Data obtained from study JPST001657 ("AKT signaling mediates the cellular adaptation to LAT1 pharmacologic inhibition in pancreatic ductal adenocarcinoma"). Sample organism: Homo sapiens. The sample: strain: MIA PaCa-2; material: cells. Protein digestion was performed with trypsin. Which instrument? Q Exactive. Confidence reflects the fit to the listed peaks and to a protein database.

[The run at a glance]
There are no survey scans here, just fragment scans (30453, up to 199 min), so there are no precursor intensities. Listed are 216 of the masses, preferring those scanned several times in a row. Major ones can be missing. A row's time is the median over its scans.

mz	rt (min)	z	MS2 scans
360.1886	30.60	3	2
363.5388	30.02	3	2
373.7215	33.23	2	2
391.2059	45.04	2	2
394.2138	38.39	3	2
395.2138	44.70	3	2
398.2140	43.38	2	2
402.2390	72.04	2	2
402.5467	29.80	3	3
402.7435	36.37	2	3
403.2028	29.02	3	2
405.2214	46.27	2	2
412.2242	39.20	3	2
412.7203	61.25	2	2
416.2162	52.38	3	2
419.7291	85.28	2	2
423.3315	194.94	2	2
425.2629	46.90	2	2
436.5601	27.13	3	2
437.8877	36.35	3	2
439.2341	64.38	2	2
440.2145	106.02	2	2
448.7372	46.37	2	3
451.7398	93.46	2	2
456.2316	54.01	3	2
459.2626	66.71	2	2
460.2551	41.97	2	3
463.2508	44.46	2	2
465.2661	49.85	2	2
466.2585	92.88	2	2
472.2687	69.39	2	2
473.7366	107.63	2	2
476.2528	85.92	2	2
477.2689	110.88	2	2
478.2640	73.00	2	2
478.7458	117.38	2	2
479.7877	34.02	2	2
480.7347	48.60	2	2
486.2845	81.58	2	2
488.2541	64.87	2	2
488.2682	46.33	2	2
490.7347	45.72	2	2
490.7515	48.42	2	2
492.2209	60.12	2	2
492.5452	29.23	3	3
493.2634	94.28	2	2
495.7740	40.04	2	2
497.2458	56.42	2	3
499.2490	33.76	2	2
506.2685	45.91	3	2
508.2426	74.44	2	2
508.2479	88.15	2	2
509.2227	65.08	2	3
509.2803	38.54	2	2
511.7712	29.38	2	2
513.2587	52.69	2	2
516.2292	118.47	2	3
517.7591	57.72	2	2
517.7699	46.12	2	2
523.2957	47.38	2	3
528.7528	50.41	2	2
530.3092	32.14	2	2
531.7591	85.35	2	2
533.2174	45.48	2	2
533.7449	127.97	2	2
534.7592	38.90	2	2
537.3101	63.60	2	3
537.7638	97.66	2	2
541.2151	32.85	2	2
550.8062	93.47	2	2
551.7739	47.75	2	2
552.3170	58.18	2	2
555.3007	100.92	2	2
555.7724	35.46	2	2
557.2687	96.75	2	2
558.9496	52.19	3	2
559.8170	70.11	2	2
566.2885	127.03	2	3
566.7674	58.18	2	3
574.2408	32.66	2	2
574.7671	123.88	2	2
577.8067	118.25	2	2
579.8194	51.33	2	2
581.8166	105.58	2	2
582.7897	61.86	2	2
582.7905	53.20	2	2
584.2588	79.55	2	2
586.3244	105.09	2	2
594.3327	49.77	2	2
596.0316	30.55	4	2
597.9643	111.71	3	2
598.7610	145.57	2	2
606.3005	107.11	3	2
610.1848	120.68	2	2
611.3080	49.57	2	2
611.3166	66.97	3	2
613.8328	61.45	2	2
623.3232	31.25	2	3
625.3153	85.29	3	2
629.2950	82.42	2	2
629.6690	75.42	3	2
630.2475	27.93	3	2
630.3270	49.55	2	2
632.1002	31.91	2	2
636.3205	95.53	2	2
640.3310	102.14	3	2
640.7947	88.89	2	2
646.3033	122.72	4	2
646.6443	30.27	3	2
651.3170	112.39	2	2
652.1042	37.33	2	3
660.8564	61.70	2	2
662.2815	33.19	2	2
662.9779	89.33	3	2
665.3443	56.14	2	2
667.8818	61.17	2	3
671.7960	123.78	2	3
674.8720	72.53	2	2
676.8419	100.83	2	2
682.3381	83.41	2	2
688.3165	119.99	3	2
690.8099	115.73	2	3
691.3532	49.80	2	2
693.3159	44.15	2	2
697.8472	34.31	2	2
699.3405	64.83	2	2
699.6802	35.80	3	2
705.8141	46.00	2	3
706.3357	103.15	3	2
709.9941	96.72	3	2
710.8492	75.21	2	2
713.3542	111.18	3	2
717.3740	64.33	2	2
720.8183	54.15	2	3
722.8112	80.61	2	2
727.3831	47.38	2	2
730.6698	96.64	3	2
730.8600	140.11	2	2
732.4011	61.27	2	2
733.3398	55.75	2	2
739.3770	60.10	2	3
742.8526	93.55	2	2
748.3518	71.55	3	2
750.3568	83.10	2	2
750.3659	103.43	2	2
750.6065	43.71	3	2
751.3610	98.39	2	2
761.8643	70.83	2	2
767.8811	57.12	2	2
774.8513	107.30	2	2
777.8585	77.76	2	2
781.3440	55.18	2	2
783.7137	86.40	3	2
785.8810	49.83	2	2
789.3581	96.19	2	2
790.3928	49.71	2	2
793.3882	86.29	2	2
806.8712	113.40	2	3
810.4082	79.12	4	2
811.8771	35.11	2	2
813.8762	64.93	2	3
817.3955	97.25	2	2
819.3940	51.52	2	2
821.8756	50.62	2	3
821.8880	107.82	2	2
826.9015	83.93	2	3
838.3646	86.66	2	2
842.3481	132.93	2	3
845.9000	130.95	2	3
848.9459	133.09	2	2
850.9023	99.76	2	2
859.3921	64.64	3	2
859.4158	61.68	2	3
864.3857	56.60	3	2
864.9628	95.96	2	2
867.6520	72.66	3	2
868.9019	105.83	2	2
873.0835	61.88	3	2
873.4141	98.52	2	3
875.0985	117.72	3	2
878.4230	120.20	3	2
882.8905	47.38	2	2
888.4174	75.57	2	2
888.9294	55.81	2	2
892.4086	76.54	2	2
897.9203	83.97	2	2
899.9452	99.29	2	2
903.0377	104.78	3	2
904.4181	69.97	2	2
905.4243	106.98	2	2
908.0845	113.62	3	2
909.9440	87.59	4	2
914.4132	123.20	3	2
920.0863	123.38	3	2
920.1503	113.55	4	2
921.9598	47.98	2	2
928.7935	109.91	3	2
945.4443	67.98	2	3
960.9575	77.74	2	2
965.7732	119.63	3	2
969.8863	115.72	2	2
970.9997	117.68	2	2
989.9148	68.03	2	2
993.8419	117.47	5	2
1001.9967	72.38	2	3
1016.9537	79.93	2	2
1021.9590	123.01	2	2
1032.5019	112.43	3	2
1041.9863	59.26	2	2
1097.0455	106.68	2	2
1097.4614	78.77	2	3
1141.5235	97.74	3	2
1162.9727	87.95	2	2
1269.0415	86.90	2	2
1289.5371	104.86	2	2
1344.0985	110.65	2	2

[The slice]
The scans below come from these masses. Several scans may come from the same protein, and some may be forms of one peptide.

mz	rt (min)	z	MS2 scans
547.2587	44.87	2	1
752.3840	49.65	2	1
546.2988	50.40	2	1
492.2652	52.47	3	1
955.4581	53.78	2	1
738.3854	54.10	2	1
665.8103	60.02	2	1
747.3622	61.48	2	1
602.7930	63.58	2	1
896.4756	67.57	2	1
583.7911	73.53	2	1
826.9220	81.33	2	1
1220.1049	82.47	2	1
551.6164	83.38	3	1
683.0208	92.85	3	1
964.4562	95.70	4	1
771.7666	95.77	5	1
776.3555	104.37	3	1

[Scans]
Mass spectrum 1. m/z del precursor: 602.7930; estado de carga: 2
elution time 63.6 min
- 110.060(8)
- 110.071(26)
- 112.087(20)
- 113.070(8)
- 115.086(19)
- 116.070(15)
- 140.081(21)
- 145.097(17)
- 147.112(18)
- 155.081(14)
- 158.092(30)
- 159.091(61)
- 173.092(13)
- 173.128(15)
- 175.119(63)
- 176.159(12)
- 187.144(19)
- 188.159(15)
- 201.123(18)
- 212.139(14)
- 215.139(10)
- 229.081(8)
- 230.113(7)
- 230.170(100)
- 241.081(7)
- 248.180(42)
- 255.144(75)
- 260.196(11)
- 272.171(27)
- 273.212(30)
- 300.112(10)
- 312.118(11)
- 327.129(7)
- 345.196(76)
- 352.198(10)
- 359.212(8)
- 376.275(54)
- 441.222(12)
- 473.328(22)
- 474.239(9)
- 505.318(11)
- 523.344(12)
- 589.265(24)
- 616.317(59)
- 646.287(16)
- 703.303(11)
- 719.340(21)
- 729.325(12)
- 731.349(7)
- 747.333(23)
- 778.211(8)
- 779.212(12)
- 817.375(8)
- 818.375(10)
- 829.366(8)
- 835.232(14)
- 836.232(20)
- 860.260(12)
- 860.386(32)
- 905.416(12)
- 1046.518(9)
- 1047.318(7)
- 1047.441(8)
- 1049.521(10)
Top candidate: [+229.1629]-N[+0.9840]EDGTWPR
Match confidence: 0.99
Other possibilities: n/a
Source protein: Isoform 2 of Ubiquitin carboxyl-terminal hydrolase 15 (USP15, Q9Y4E8-2) (or a close relative)
Explained peaks:
175.12,y1
272.17,y2
616.32,y5
731.35,y6
860.39,y7
345.20,b1
474.24,b2
589.27,b3
646.29,b4
747.33,b5
158.09,y1-NH3
255.14,y2-NH3
441.22,y3-NH3
729.33,b5-H2O
719.34,a5
112.09,Imm-R-NH3
159.09,Imm-W
230.17,cleaved tag

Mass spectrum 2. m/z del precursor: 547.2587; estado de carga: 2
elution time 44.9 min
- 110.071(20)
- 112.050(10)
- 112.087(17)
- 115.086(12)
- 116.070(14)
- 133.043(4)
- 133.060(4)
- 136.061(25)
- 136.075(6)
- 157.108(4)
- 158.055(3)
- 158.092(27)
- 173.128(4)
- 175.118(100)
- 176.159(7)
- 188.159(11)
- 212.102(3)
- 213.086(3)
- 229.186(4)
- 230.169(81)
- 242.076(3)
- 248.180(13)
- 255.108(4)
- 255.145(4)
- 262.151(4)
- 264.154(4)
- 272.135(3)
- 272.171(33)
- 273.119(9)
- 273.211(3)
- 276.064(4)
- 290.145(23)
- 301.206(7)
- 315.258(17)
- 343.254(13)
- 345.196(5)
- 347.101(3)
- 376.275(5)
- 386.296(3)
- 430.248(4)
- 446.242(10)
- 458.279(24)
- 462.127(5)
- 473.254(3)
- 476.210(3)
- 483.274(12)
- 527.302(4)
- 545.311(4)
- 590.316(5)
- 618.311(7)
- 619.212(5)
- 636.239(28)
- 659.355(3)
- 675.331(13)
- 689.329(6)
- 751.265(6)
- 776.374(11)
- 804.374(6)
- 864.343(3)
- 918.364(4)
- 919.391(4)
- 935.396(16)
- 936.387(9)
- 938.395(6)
Top candidate: [+229.1629]-IDC[+57.0215]GEDR
Match confidence: 0.99
Other possibilities: n/a
Source protein: Ubiquitin carboxyl-terminal hydrolase 6 (USP6, P35125) (or a close relative)
Explained peaks:
175.12,y1
290.15,y2
476.21,y4
636.24,y5
751.27,y6
343.25,b1
458.28,b2
618.31,b3
675.33,b4
804.37,b5
919.39,b6
157.11,y1-H2O
158.09,y1-NH3
272.14,y2-H2O
273.12,y2-NH3
619.21,y5-NH3
315.26,a1
590.32,a3
776.37,a5
276.06,internal DC[+57.0215]
347.10,internal C[+57.0215]GE
462.13,internal DC[+57.0215]GE
112.09,Imm-R-NH3
133.04,Imm-C(cam)
230.17,cleaved tag

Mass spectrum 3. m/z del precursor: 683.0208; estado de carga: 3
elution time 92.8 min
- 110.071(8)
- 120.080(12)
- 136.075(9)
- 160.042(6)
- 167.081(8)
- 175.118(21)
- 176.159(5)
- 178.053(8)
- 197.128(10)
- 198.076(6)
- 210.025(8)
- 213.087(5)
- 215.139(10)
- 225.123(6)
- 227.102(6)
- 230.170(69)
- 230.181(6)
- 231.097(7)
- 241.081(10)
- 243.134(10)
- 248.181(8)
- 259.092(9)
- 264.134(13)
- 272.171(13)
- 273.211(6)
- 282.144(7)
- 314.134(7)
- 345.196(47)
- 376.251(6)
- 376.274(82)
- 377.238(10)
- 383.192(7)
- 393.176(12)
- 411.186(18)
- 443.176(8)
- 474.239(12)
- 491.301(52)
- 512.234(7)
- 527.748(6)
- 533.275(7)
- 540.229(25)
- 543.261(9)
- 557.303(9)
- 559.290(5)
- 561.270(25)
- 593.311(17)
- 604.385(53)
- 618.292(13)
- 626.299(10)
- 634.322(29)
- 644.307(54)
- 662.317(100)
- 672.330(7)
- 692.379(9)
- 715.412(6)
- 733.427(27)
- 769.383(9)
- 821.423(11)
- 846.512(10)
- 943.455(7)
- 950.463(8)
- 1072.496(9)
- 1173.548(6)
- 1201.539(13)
Top candidate: [+229.1629]-N[+0.9840]ESTPPSEELELDK[+229.1629]
Match confidence: 0.99
Other possibilities: n/a
Source protein: tRNA methyltransferase 10 homolog C (TRMT10C, Q7L0Y3)
Explained peaks:
376.27,y1
491.30,y2
604.39,y3
733.43,y4
846.51,y5
345.20,b1
474.24,b2
561.27,b3
662.32,b4
943.46,b7
1072.50,b8
1201.54,b9
715.41,y4-H2O
543.26,b3-H2O
644.31,b4-H2O
533.28,a3
634.32,a4
1173.55,a9
215.14,internal EL-CO
225.12,internal EL-H2O
231.10,internal EE-CO
241.08,internal EE-H2O
243.13,internal EL
259.09,internal EE
264.13,internal PPS-H2O
282.14,internal PPS
314.13,internal PSE
383.19,internal STPP
411.19,internal PPSE
443.18,internal PSEE
540.23,internal PPSEE
230.17,cleaved tag

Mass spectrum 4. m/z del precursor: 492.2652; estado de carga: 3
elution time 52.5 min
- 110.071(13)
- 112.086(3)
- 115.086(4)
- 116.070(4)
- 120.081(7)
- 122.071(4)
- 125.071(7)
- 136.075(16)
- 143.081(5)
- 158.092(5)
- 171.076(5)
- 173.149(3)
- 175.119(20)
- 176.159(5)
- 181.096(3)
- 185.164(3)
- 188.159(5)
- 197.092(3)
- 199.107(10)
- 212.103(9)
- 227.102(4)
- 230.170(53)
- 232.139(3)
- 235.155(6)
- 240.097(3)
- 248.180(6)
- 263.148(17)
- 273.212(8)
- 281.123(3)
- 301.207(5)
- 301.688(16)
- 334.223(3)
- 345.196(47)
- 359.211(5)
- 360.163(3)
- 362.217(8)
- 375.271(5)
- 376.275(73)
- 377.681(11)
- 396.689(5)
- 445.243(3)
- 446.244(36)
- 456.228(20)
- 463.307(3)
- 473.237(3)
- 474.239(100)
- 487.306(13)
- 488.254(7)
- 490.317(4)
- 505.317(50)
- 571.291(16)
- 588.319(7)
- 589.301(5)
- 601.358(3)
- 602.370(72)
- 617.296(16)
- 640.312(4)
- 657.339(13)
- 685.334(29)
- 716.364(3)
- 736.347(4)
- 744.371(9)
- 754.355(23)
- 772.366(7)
Top candidate: [+229.1629]-DEPNSTPEK[+229.1629]
Match confidence: 0.99
Other possibilities: n/a
Source protein: Ribosomal L1 domain-containing protein 1 (RSL1D1, O76021)
Explained peaks:
376.28,y1
505.32,y2
602.37,y3
301.69,y3^2
345.20,b1
474.24,b2
571.29,b3
685.33,b4
772.37,b5
487.31,y2-H2O
456.23,b2-H2O
754.36,b5-H2O
446.24,a2
657.34,a4
744.37,a5
181.10,internal TP-H2O
199.11,internal TP
212.10,internal PN
227.10,internal EP
230.17,cleaved tag

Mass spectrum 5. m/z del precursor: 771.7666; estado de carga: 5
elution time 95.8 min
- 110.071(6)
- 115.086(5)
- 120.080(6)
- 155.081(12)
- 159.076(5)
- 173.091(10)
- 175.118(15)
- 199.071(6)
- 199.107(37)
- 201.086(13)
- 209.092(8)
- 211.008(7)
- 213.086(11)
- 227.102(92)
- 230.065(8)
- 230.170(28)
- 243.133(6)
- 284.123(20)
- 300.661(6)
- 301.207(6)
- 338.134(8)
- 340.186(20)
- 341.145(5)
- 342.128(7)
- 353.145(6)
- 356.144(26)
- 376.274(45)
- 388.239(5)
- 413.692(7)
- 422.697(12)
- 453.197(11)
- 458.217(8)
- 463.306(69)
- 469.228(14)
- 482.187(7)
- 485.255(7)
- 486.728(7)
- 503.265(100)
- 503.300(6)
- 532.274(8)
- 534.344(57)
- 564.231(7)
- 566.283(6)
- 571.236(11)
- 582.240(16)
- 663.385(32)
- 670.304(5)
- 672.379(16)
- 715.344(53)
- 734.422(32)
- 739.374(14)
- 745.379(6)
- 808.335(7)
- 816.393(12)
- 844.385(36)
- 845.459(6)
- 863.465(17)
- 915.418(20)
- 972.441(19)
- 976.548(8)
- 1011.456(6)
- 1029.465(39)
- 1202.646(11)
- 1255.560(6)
Top candidate: [+229.1629]-ASDPDEAGGPEGSEAVQSGTPEEPEPELEAEASK[+229.1629]
Match confidence: 0.99
Other possibilities: n/a
Source protein: Nucleolar protein 3 (NOL3, O60936)
Explained peaks:
376.27,y1
463.31,y2
534.34,y3
663.39,y4
734.42,y5
863.47,y6
976.55,y7
1202.65,y9
301.21,b1
388.24,b2
503.27,b3
715.34,b5
844.39,b6
915.42,b7
972.44,b8
1029.47,b9
1255.56,b11
845.46,y6-H2O
485.26,b3-H2O
1011.46,b9-H2O
816.39,a6
155.08,internal GP
159.08,internal GT
173.09,internal EA-CO
199.11,internal TP
201.09,internal EA
209.09,internal PE-H2O
213.09,internal DP
227.10,internal PE
243.13,internal EL
284.12,internal GPE
338.13,internal PEE-H2O
340.19,internal PEL
341.15,internal GGPE
342.13,internal PDE
356.14,internal PEE
453.20,internal PEEP
469.23,internal EPEL
566.28,internal PEPEL
571.24,internal PEGSEA
582.24,internal PEEPE
230.17,cleaved tag

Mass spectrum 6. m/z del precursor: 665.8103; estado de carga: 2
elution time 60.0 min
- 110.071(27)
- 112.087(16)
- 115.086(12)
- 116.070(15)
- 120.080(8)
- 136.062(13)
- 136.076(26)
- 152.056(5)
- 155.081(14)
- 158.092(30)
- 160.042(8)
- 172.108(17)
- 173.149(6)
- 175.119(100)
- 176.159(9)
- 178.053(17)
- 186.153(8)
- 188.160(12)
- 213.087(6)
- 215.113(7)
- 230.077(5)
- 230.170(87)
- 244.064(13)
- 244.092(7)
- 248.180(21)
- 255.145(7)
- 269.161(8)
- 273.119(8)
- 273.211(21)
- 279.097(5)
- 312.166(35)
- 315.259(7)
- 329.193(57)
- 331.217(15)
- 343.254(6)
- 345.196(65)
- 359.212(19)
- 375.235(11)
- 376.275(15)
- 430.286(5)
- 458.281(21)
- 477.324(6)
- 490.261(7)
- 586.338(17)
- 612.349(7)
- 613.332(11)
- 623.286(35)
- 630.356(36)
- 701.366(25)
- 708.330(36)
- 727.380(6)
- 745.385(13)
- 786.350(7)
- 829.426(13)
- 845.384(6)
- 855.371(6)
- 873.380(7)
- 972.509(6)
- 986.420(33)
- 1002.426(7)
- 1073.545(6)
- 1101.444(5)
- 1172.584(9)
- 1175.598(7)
Top candidate: [+229.1629]-N[+0.9840]YDYSEPGR
Match confidence: 0.99
Other possibilities: n/a
Source protein: Isoform 2 of Ubiquitin carboxyl-terminal hydrolase 15 (USP15, Q9Y4E8-2) (or a close relative)
Explained peaks:
175.12,y1
329.19,y3
708.33,y6
986.42,y8
345.20,b1
623.29,b3
786.35,b4
873.38,b5
1002.43,b6
158.09,y1-NH3
215.11,y2-NH3
312.17,y3-NH3
855.37,b5-H2O
845.38,a5
155.08,internal PG
279.10,internal YD
112.09,Imm-R-NH3
136.08,Imm-Y
230.17,cleaved tag

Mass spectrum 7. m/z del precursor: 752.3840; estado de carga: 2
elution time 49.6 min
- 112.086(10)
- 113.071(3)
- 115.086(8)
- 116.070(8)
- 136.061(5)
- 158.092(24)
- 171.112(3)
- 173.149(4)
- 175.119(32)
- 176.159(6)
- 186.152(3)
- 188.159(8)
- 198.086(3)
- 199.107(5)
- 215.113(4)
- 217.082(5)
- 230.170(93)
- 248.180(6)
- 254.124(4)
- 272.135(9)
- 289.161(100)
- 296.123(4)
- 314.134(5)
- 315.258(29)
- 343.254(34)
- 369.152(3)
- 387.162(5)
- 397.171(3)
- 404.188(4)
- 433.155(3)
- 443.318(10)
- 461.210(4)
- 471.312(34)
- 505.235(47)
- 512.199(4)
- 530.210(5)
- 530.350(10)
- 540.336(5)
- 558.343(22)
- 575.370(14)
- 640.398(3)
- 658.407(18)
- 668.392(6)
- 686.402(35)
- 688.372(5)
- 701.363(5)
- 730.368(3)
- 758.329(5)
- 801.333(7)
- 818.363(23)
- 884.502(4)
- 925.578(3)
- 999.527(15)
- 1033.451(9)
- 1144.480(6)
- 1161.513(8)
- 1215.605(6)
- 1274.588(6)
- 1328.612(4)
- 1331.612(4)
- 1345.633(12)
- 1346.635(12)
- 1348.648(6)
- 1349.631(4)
Top candidate: [+229.1629]-LQSQPTDTDGGR
Match confidence: 0.99
Other possibilities: n/a
Source protein: WD repeat-containing protein 44 (WDR44, Q5JSH3)
Explained peaks:
175.12,y1
289.16,y3
404.19,y4
505.24,y5
818.36,y8
1033.45,y10
1161.51,y11
343.25,b1
471.31,b2
558.34,b3
686.40,b4
884.50,b6
999.53,b7
1215.61,b9
158.09,y1-NH3
215.11,y2-NH3
272.14,y3-NH3
387.16,y4-NH3
801.33,y8-NH3
1144.48,y11-NH3
540.34,b3-H2O
668.39,b4-H2O
315.26,a1
443.32,a2
530.35,a3
658.41,a4
171.11,internal PT-CO
199.11,internal PT
217.08,internal TD
296.12,internal PTD-H2O
314.13,internal PTD
433.16,internal TDTD
530.21,internal PTDTD
112.09,Imm-R-NH3
230.17,cleaved tag

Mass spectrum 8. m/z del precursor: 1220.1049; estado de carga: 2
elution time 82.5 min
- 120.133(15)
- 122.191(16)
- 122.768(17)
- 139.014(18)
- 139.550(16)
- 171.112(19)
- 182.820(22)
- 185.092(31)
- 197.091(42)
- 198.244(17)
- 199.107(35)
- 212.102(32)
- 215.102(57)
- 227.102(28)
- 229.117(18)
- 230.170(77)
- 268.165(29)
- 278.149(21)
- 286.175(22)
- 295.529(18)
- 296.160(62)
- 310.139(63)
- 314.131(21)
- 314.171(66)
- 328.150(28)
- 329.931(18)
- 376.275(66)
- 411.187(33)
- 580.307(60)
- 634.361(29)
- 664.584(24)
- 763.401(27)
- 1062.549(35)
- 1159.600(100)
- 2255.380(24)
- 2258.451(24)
Top candidate: [+42.0106]-ATVEPETTPTPNPPTTEEEK[+229.1629]
Match confidence: 0.90
Other possibilities: n/a
Source protein: Eukaryotic translation initiation factor 4E (EIF4E, P06730)
Explained peaks:
376.28,y1
634.36,y3
763.40,y4
1062.55,y7
1159.60,y8
215.10,b2
314.17,b3
197.09,b2-H2O
296.16,b3-H2O
286.18,a3
171.11,internal TP-CO
199.11,internal TP
212.10,internal PN
227.10,internal EP
229.12,internal VE
310.14,internal PET-H2O
328.15,internal PET
230.17,cleaved tag

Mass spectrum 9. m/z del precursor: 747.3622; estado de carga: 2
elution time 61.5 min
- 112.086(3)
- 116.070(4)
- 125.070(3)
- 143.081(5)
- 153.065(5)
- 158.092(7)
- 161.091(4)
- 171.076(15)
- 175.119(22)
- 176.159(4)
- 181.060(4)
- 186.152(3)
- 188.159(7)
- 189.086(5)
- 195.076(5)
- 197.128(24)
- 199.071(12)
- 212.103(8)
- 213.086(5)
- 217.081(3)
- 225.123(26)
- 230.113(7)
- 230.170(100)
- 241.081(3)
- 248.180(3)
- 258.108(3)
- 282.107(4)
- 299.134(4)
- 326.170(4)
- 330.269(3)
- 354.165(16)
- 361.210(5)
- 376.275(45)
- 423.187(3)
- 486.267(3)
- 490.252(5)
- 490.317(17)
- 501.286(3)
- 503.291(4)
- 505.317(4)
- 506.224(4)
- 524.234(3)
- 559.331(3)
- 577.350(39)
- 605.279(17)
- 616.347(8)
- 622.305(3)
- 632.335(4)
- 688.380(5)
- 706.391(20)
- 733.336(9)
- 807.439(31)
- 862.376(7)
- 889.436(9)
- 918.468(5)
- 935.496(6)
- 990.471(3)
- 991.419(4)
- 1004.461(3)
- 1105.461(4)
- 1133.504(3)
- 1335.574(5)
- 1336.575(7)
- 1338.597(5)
Top candidate: [+229.1629]-MEDQEENTLR
Match confidence: 0.99
Other possibilities: n/a
Source protein: ATPase family AAA domain-containing protein 2B (ATAD2B, Q9ULI0)
Explained peaks:
175.12,y1
503.29,y4
632.34,y5
889.44,y7
1004.46,y8
1133.50,y9
361.21,b1
490.25,b2
605.28,b3
733.34,b4
862.38,b5
991.42,b6
1105.46,b7
158.09,y1-NH3
486.27,y4-NH3
112.09,Imm-R-NH3
230.17,cleaved tag

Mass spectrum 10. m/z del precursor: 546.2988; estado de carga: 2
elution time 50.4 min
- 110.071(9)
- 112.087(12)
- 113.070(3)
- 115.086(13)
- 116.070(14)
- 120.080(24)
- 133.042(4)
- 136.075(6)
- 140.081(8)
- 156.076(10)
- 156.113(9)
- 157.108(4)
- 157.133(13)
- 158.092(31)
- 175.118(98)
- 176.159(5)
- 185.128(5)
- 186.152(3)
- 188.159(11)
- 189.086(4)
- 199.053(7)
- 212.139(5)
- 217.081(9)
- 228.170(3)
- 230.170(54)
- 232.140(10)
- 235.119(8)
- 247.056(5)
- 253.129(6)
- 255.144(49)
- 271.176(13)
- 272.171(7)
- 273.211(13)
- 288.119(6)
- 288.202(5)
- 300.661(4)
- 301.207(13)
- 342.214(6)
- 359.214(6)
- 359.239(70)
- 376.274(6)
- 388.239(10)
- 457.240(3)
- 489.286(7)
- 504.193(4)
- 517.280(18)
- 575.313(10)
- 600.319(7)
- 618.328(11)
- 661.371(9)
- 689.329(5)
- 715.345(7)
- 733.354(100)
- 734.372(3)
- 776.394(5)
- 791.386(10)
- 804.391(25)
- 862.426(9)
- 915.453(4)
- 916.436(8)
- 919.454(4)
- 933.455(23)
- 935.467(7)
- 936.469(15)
Top candidate: [+229.1629]-ASETDALR
Match confidence: 0.99
Other possibilities: n/a
Source protein: Eukaryotic translation initiation factor 4 gamma 3 (EIF4G3, O43432)
Explained peaks:
175.12,y1
288.20,y2
359.24,y3
575.31,y5
791.39,y7
301.21,b1
388.24,b2
517.28,b3
618.33,b4
733.35,b5
804.39,b6
157.11,y1-H2O
158.09,y1-NH3
271.18,y2-NH3
342.21,y3-NH3
457.24,y4-NH3
600.32,b4-H2O
715.35,b5-H2O
273.21,a1
489.29,a3
776.39,a6
157.13,internal AL-CO
185.13,internal AL
189.09,internal SE-CO
217.08,internal SE
288.12,internal TDA
112.09,Imm-R-NH3
230.17,cleaved tag

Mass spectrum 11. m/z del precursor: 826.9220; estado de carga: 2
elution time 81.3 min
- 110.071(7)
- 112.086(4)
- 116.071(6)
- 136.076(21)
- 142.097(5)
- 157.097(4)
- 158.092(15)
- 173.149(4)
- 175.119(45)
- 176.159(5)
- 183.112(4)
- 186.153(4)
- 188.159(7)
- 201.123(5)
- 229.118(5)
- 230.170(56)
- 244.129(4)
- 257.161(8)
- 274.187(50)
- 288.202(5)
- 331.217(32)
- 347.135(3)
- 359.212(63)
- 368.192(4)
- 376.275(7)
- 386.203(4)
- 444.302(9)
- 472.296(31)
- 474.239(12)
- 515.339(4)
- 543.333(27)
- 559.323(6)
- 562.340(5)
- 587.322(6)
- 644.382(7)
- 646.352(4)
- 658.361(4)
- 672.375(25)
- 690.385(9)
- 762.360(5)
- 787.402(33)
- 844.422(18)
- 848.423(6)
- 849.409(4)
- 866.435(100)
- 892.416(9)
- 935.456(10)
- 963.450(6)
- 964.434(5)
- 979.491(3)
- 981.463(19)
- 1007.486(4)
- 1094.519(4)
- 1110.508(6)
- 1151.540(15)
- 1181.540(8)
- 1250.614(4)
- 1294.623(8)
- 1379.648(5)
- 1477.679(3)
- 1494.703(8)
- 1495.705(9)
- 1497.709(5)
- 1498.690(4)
Top candidate: [+229.1629]-ELAEDGYSGVEVR
Match confidence: 0.99
Other possibilities: n/a
Source protein: Small ribosomal subunit protein uS3 (RPS3, P23396)
Explained peaks:
175.12,y1
274.19,y2
559.32,y5
646.35,y6
866.44,y8
981.46,y9
1110.51,y10
1181.54,y11
1294.62,y12
359.21,b1
472.30,b2
543.33,b3
672.38,b4
787.40,b5
844.42,b6
1007.49,b7
1094.52,b8
1151.54,b9
1250.61,b10
1379.65,b11
158.09,y1-NH3
257.16,y2-NH3
386.20,y3-NH3
848.42,y8-H2O
849.41,y8-NH3
963.45,y9-H2O
964.43,y9-NH3
331.22,a1
444.30,a2
515.34,a3
644.38,a4
979.49,a7
157.10,internal GV
201.12,internal VE-CO
229.12,internal VE
244.13,internal SGV
112.09,Imm-R-NH3
136.08,Imm-Y
230.17,cleaved tag

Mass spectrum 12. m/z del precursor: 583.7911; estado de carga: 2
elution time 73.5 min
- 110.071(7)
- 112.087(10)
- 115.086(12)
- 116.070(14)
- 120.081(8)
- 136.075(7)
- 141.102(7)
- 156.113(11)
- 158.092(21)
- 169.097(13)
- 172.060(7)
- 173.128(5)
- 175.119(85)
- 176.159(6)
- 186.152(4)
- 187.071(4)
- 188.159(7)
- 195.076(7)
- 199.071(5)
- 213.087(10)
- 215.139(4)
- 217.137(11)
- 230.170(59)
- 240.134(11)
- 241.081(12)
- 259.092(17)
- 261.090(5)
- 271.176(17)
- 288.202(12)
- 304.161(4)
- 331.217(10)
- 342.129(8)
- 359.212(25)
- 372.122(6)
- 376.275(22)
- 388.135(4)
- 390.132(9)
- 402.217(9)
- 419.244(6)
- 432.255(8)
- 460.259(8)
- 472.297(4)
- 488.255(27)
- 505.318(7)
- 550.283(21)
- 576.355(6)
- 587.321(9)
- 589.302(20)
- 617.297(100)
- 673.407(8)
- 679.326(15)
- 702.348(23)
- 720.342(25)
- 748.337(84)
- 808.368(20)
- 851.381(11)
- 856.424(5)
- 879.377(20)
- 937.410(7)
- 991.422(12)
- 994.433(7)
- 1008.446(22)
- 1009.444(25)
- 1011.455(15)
Top candidate: [+229.1629]-EEEMMIR
Match confidence: 0.99
Other possibilities: n/a
Source protein: Splicing factor, proline- and glutamine-rich (SFPQ, P23246)
Explained peaks:
175.12,y1
288.20,y2
419.24,y3
550.28,y4
679.33,y5
808.37,y6
359.21,b1
488.26,b2
617.30,b3
748.34,b4
879.38,b5
158.09,y1-NH3
271.18,y2-NH3
402.22,y3-NH3
331.22,a1
460.26,a2
589.30,a3
720.34,a4
851.38,a5
241.08,internal EE-H2O
259.09,internal EE
261.09,internal EM
372.12,internal EEM-H2O
390.13,internal EEM
112.09,Imm-R-NH3
230.17,cleaved tag

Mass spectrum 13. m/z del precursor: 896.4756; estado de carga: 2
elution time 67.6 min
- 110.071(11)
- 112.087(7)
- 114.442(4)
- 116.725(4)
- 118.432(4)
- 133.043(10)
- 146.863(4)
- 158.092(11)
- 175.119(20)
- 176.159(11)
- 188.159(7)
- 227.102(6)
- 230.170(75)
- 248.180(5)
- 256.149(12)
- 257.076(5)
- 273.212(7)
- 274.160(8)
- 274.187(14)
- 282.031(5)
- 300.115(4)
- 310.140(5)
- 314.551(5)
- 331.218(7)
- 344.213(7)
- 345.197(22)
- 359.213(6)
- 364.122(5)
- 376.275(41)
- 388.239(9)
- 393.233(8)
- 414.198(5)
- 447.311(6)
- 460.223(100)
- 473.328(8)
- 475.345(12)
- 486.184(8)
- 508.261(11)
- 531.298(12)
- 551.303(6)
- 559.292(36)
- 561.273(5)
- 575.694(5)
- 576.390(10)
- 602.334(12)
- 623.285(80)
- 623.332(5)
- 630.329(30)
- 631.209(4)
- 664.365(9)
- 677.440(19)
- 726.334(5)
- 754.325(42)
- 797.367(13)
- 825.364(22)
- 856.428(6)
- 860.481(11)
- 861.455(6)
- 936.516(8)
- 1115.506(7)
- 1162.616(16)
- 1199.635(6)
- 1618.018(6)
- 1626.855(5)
Top candidate: [+229.1629]-DDVAPESGDTTVK[+229.1629]
Match confidence: 0.99
Other possibilities: n/a
Source protein: Ribosomal L1 domain-containing protein 1 (RSL1D1, O76021)
Explained peaks:
376.28,y1
475.35,y2
576.39,y3
677.44,y4
936.52,y7
1162.62,y9
345.20,b1
460.22,b2
559.29,b3
630.33,b4
856.43,b6
1115.51,b9
531.30,a3
602.33,a4
486.18,internal PESGD
230.17,cleaved tag

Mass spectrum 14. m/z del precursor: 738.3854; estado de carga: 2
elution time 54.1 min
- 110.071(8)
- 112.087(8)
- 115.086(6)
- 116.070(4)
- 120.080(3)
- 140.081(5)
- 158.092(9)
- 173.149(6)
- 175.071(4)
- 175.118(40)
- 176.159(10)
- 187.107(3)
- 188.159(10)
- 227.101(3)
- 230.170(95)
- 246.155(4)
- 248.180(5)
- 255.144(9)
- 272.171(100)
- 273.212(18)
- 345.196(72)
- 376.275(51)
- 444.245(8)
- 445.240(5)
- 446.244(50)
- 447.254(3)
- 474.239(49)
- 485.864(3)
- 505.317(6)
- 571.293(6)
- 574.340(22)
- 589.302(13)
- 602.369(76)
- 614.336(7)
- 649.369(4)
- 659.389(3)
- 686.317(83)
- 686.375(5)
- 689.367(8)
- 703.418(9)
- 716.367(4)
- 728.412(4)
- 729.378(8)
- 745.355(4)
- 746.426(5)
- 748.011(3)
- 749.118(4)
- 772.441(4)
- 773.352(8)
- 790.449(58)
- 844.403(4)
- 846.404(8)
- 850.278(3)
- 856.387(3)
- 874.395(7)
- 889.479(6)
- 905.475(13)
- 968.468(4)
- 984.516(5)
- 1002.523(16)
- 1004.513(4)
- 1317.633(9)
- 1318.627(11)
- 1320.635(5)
Relative to scan 4, this peptide measures about 0.98 Da heavier. The peaks in common include that scan's b1, b2, b3, y1, y2 and y3. Moved by the same mass: that scan's b4 to 686.32, b5 to 773.35.
Top candidate: [+229.1629]-DEPN[+0.9840]STPEK[+229.1629]
Match confidence: 0.99
Other possibilities: n/a
Source protein: Ribosomal L1 domain-containing protein 1 (RSL1D1, O76021)
Explained peaks:
376.28,y1
505.32,y2
602.37,y3
703.42,y4
790.45,y5
905.48,y6
1002.52,y7
345.20,b1
474.24,b2
571.29,b3
686.32,b4
773.35,b5
874.40,b6
772.44,y5-H2O
984.52,y7-H2O
856.39,b6-H2O
446.24,a2
745.36,a5
846.40,a6
729.38,prec-H2O^2
227.10,internal EP
230.17,cleaved tag

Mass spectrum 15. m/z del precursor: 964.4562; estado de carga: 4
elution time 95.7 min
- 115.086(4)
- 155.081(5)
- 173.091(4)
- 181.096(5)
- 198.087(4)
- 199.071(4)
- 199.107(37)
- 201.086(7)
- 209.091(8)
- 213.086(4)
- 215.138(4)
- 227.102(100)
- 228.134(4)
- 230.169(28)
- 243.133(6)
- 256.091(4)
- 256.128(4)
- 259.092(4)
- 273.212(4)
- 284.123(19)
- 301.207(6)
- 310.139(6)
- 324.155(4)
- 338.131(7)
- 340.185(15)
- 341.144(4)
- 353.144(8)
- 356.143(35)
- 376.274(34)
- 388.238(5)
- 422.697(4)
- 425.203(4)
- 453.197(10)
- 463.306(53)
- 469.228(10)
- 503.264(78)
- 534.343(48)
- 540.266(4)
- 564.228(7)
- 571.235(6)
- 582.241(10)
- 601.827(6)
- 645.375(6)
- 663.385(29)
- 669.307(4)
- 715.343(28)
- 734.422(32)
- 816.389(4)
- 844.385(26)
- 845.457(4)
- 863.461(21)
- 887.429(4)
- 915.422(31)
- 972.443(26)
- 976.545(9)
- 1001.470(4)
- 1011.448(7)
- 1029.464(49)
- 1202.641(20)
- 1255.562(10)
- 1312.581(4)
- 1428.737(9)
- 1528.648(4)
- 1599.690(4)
The same neutral mass as scan 5, in a different charge state and at about the same time. Recurring here: scan 5's y1, y2, y3, y4, y5, y6, y7 and y9.
Top candidate: [+229.1629]-ASDPDEAGGPEGSEAVQSGTPEEPEPELEAEASK[+229.1629]
Match confidence: 0.99
Other possibilities: n/a
Source protein: Nucleolar protein 3 (NOL3, O60936)
Explained peaks:
376.27,y1
463.31,y2
534.34,y3
663.39,y4
734.42,y5
863.46,y6
976.55,y7
1202.64,y9
601.83,y9^2
1428.74,y11
301.21,b1
388.24,b2
503.26,b3
715.34,b5
844.39,b6
915.42,b7
972.44,b8
1029.46,b9
1255.56,b11
1312.58,b12
1528.65,b14
1599.69,b15
645.38,y4-H2O
845.46,y6-H2O
1011.45,b9-H2O
273.21,a1
816.39,a6
887.43,a7
1001.47,a9
155.08,internal GP
173.09,internal EA-CO
181.10,internal TP-H2O
199.11,internal TP
201.09,internal EA
209.09,internal PE-H2O
213.09,internal DP
215.14,internal EL-CO
227.10,internal PE
228.13,internal VQ
243.13,internal EL
256.13,internal GTP
259.09,internal EE
284.12,internal GPE
324.16,internal PEP
338.13,internal PEE-H2O
340.19,internal PEL
341.14,internal GGPE
356.14,internal PEE
453.20,internal PEEP
469.23,internal EPEL
540.27,internal PELEA
571.24,internal PEGSEA
582.24,internal PEEPE
669.31,internal PELEAE
230.17,cleaved tag

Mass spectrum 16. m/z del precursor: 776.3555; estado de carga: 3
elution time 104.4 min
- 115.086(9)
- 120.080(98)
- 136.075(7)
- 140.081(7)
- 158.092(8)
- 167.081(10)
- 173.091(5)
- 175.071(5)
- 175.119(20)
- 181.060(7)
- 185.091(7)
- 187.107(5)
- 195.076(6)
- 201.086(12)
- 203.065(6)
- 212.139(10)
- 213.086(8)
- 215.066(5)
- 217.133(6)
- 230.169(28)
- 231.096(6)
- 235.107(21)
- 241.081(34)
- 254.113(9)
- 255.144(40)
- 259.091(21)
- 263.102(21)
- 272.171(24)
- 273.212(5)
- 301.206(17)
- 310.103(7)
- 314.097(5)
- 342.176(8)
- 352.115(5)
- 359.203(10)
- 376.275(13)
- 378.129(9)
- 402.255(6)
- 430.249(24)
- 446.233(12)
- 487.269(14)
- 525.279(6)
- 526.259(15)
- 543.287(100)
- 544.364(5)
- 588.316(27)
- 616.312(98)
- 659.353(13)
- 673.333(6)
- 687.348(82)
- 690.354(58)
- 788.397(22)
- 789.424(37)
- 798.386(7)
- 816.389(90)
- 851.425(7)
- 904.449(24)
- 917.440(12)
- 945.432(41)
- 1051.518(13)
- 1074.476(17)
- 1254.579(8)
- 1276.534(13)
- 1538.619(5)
Top candidate: [+229.1629]-AEGEAEEESDFDVFPSSPR
Match confidence: 0.99
Other possibilities: n/a
Source protein: Hsp90 co-chaperone Cdc37-like 1 (CDC37L1, Q7L3B6)
Explained peaks:
175.12,y1
272.17,y2
359.20,y3
446.23,y4
543.29,y5
690.35,y6
789.42,y7
904.45,y8
1051.52,y9
526.26,y9^2
301.21,b1
430.25,b2
487.27,b3
616.31,b4
687.35,b5
816.39,b6
945.43,b7
1074.48,b8
1276.53,b10
1538.62,b12
158.09,y1-NH3
255.14,y2-NH3
342.18,y3-NH3
525.28,y5-H2O
673.33,y6-NH3
798.39,b6-H2O
273.21,a1
402.26,a2
588.32,a4
659.35,a5
788.40,a6
917.44,a7
167.08,internal PS-H2O
173.09,internal EA-CO
175.07,internal SS
185.09,internal PS
201.09,internal EA
203.07,internal SD
231.10,internal EE-CO
235.11,internal DF-CO
241.08,internal EE-H2O
259.09,internal EE
263.10,internal DF
378.13,internal DFD
120.08,Imm-F
230.17,cleaved tag

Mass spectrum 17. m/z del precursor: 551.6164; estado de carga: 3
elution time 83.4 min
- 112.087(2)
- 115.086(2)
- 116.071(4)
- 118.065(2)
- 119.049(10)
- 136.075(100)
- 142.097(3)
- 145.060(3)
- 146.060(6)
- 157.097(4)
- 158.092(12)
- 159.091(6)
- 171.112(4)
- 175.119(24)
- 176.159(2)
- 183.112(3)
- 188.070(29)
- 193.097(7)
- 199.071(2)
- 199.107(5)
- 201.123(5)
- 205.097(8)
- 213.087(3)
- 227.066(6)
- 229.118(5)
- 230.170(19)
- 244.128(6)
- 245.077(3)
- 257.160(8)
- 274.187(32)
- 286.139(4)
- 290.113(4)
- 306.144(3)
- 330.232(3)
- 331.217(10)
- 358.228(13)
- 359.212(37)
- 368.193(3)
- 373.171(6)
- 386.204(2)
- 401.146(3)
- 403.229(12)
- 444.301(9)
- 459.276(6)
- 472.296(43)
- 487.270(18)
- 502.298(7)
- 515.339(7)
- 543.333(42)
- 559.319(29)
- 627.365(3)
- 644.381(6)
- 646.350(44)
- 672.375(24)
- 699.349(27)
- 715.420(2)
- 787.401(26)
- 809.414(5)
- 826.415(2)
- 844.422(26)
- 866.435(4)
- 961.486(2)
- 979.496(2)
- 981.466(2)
Same neutral mass as scan 11, in a different charge state, but 2 min later. Recurring here: scan 11's b5, b6, y1, y2, y5, y6, y8 and y9.
Top candidate: [+229.1629]-ELAEDGYSGVEVR
Match confidence: 0.99
Other possibilities: n/a
Source protein: Small ribosomal subunit protein uS3 (RPS3, P23396)
Explained peaks:
175.12,y1
274.19,y2
403.23,y3
502.30,y4
559.32,y5
646.35,y6
809.41,y7
866.44,y8
981.47,y9
359.21,b1
472.30,b2
543.33,b3
672.38,b4
787.40,b5
844.42,b6
158.09,y1-NH3
257.16,y2-NH3
386.20,y3-NH3
826.42,b6-H2O
331.22,a1
444.30,a2
515.34,a3
644.38,a4
145.06,internal SG
157.10,internal GV
201.12,internal VE-CO
227.07,internal ED-H2O
229.12,internal VE
244.13,internal SGV
245.08,internal ED
286.14,internal GVE
373.17,internal SGVE
112.09,Imm-R-NH3
136.08,Imm-Y
230.17,cleaved tag

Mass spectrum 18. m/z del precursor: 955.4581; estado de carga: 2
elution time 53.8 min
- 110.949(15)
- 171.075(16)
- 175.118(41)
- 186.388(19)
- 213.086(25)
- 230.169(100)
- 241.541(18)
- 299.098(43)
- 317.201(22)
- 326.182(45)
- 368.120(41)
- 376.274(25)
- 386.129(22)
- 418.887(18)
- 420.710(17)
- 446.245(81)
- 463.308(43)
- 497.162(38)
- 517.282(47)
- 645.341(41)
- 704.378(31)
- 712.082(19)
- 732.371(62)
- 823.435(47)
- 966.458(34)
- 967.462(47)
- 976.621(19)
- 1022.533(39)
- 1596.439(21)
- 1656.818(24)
Top candidate: [+229.1629]-SEAAGSPDQGSTYSPAR
Match confidence: 0.90
Other possibilities: n/a
Source protein: Chloride channel CLIC-like protein 1 (CLCC1, Q96S66)
Explained peaks:
175.12,y1
966.46,y9
317.20,b1
446.25,b2
517.28,b3
645.34,b5
732.37,b6
326.18,y3-NH3
704.38,a6
230.17,cleaved tag

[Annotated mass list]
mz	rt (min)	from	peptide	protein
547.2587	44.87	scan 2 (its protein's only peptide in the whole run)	[+229.1629]-IDC[+57.0215]GEDR	USP6 (or a close relative) (rests on one peptide)
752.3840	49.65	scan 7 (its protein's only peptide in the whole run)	[+229.1629]-LQSQPTDTDGGR	WDR44 (rests on one peptide)
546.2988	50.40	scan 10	[+229.1629]-ASETDALR	EIF4G3
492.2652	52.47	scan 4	[+229.1629]-DEPNSTPEK[+229.1629]	RSL1D1
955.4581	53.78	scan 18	[+229.1629]-SEAAGSPDQGSTYSPAR	CLCC1
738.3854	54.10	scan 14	[+229.1629]-DEPN[+0.9840]STPEK[+229.1629]	RSL1D1
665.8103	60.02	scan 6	[+229.1629]-N[+0.9840]YDYSEPGR	USP15 (or a close relative)
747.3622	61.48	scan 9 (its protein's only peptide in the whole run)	[+229.1629]-MEDQEENTLR	ATAD2B (rests on one peptide)
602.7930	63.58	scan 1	[+229.1629]-N[+0.9840]EDGTWPR	USP15 (or a close relative)
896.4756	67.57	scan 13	[+229.1629]-DDVAPESGDTTVK[+229.1629]	RSL1D1
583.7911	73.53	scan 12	[+229.1629]-EEEMMIR	SFPQ
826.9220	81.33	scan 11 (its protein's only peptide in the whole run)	[+229.1629]-ELAEDGYSGVEVR	RPS3 (rests on one peptide)
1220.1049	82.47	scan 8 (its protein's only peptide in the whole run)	[+42.0106]-ATVEPETTPTPNPPTTEEEK[+229.1629]	EIF4E (rests on one peptide)
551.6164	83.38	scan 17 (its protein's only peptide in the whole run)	[+229.1629]-ELAEDGYSGVEVR	RPS3 (rests on one peptide)
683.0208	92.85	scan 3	[+229.1629]-N[+0.9840]ESTPPSEELELDK[+229.1629]	TRMT10C
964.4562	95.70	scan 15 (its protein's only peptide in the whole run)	[+229.1629]-ASDPDEAGGPEGSEAVQSGTPEEPEPELEAEASK[+229.1629]	NOL3 (rests on one peptide)
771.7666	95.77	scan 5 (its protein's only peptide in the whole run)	[+229.1629]-ASDPDEAGGPEGSEAVQSGTPEEPEPELEAEASK[+229.1629]	NOL3 (rests on one peptide)
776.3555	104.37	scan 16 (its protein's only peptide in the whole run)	[+229.1629]-AEGEAEEESDFDVFPSSPR	CDC37L1 (rests on one peptide)

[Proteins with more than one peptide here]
- Scans 1 and 6: 2 peptides of Isoform 2 of Ubiquitin carboxyl-terminal hydrolase 15 (USP15, Q9Y4E8-2). These scans cover residues 215-222 and 244-252 of its 952 residues. Each could also come from a close relative.
- Scans 4, 13 and 14: 2 peptides of Ribosomal L1 domain-containing protein 1 (RSL1D1, O76021). These scans cover residues 101-109 and 319-331 of its 490 residues.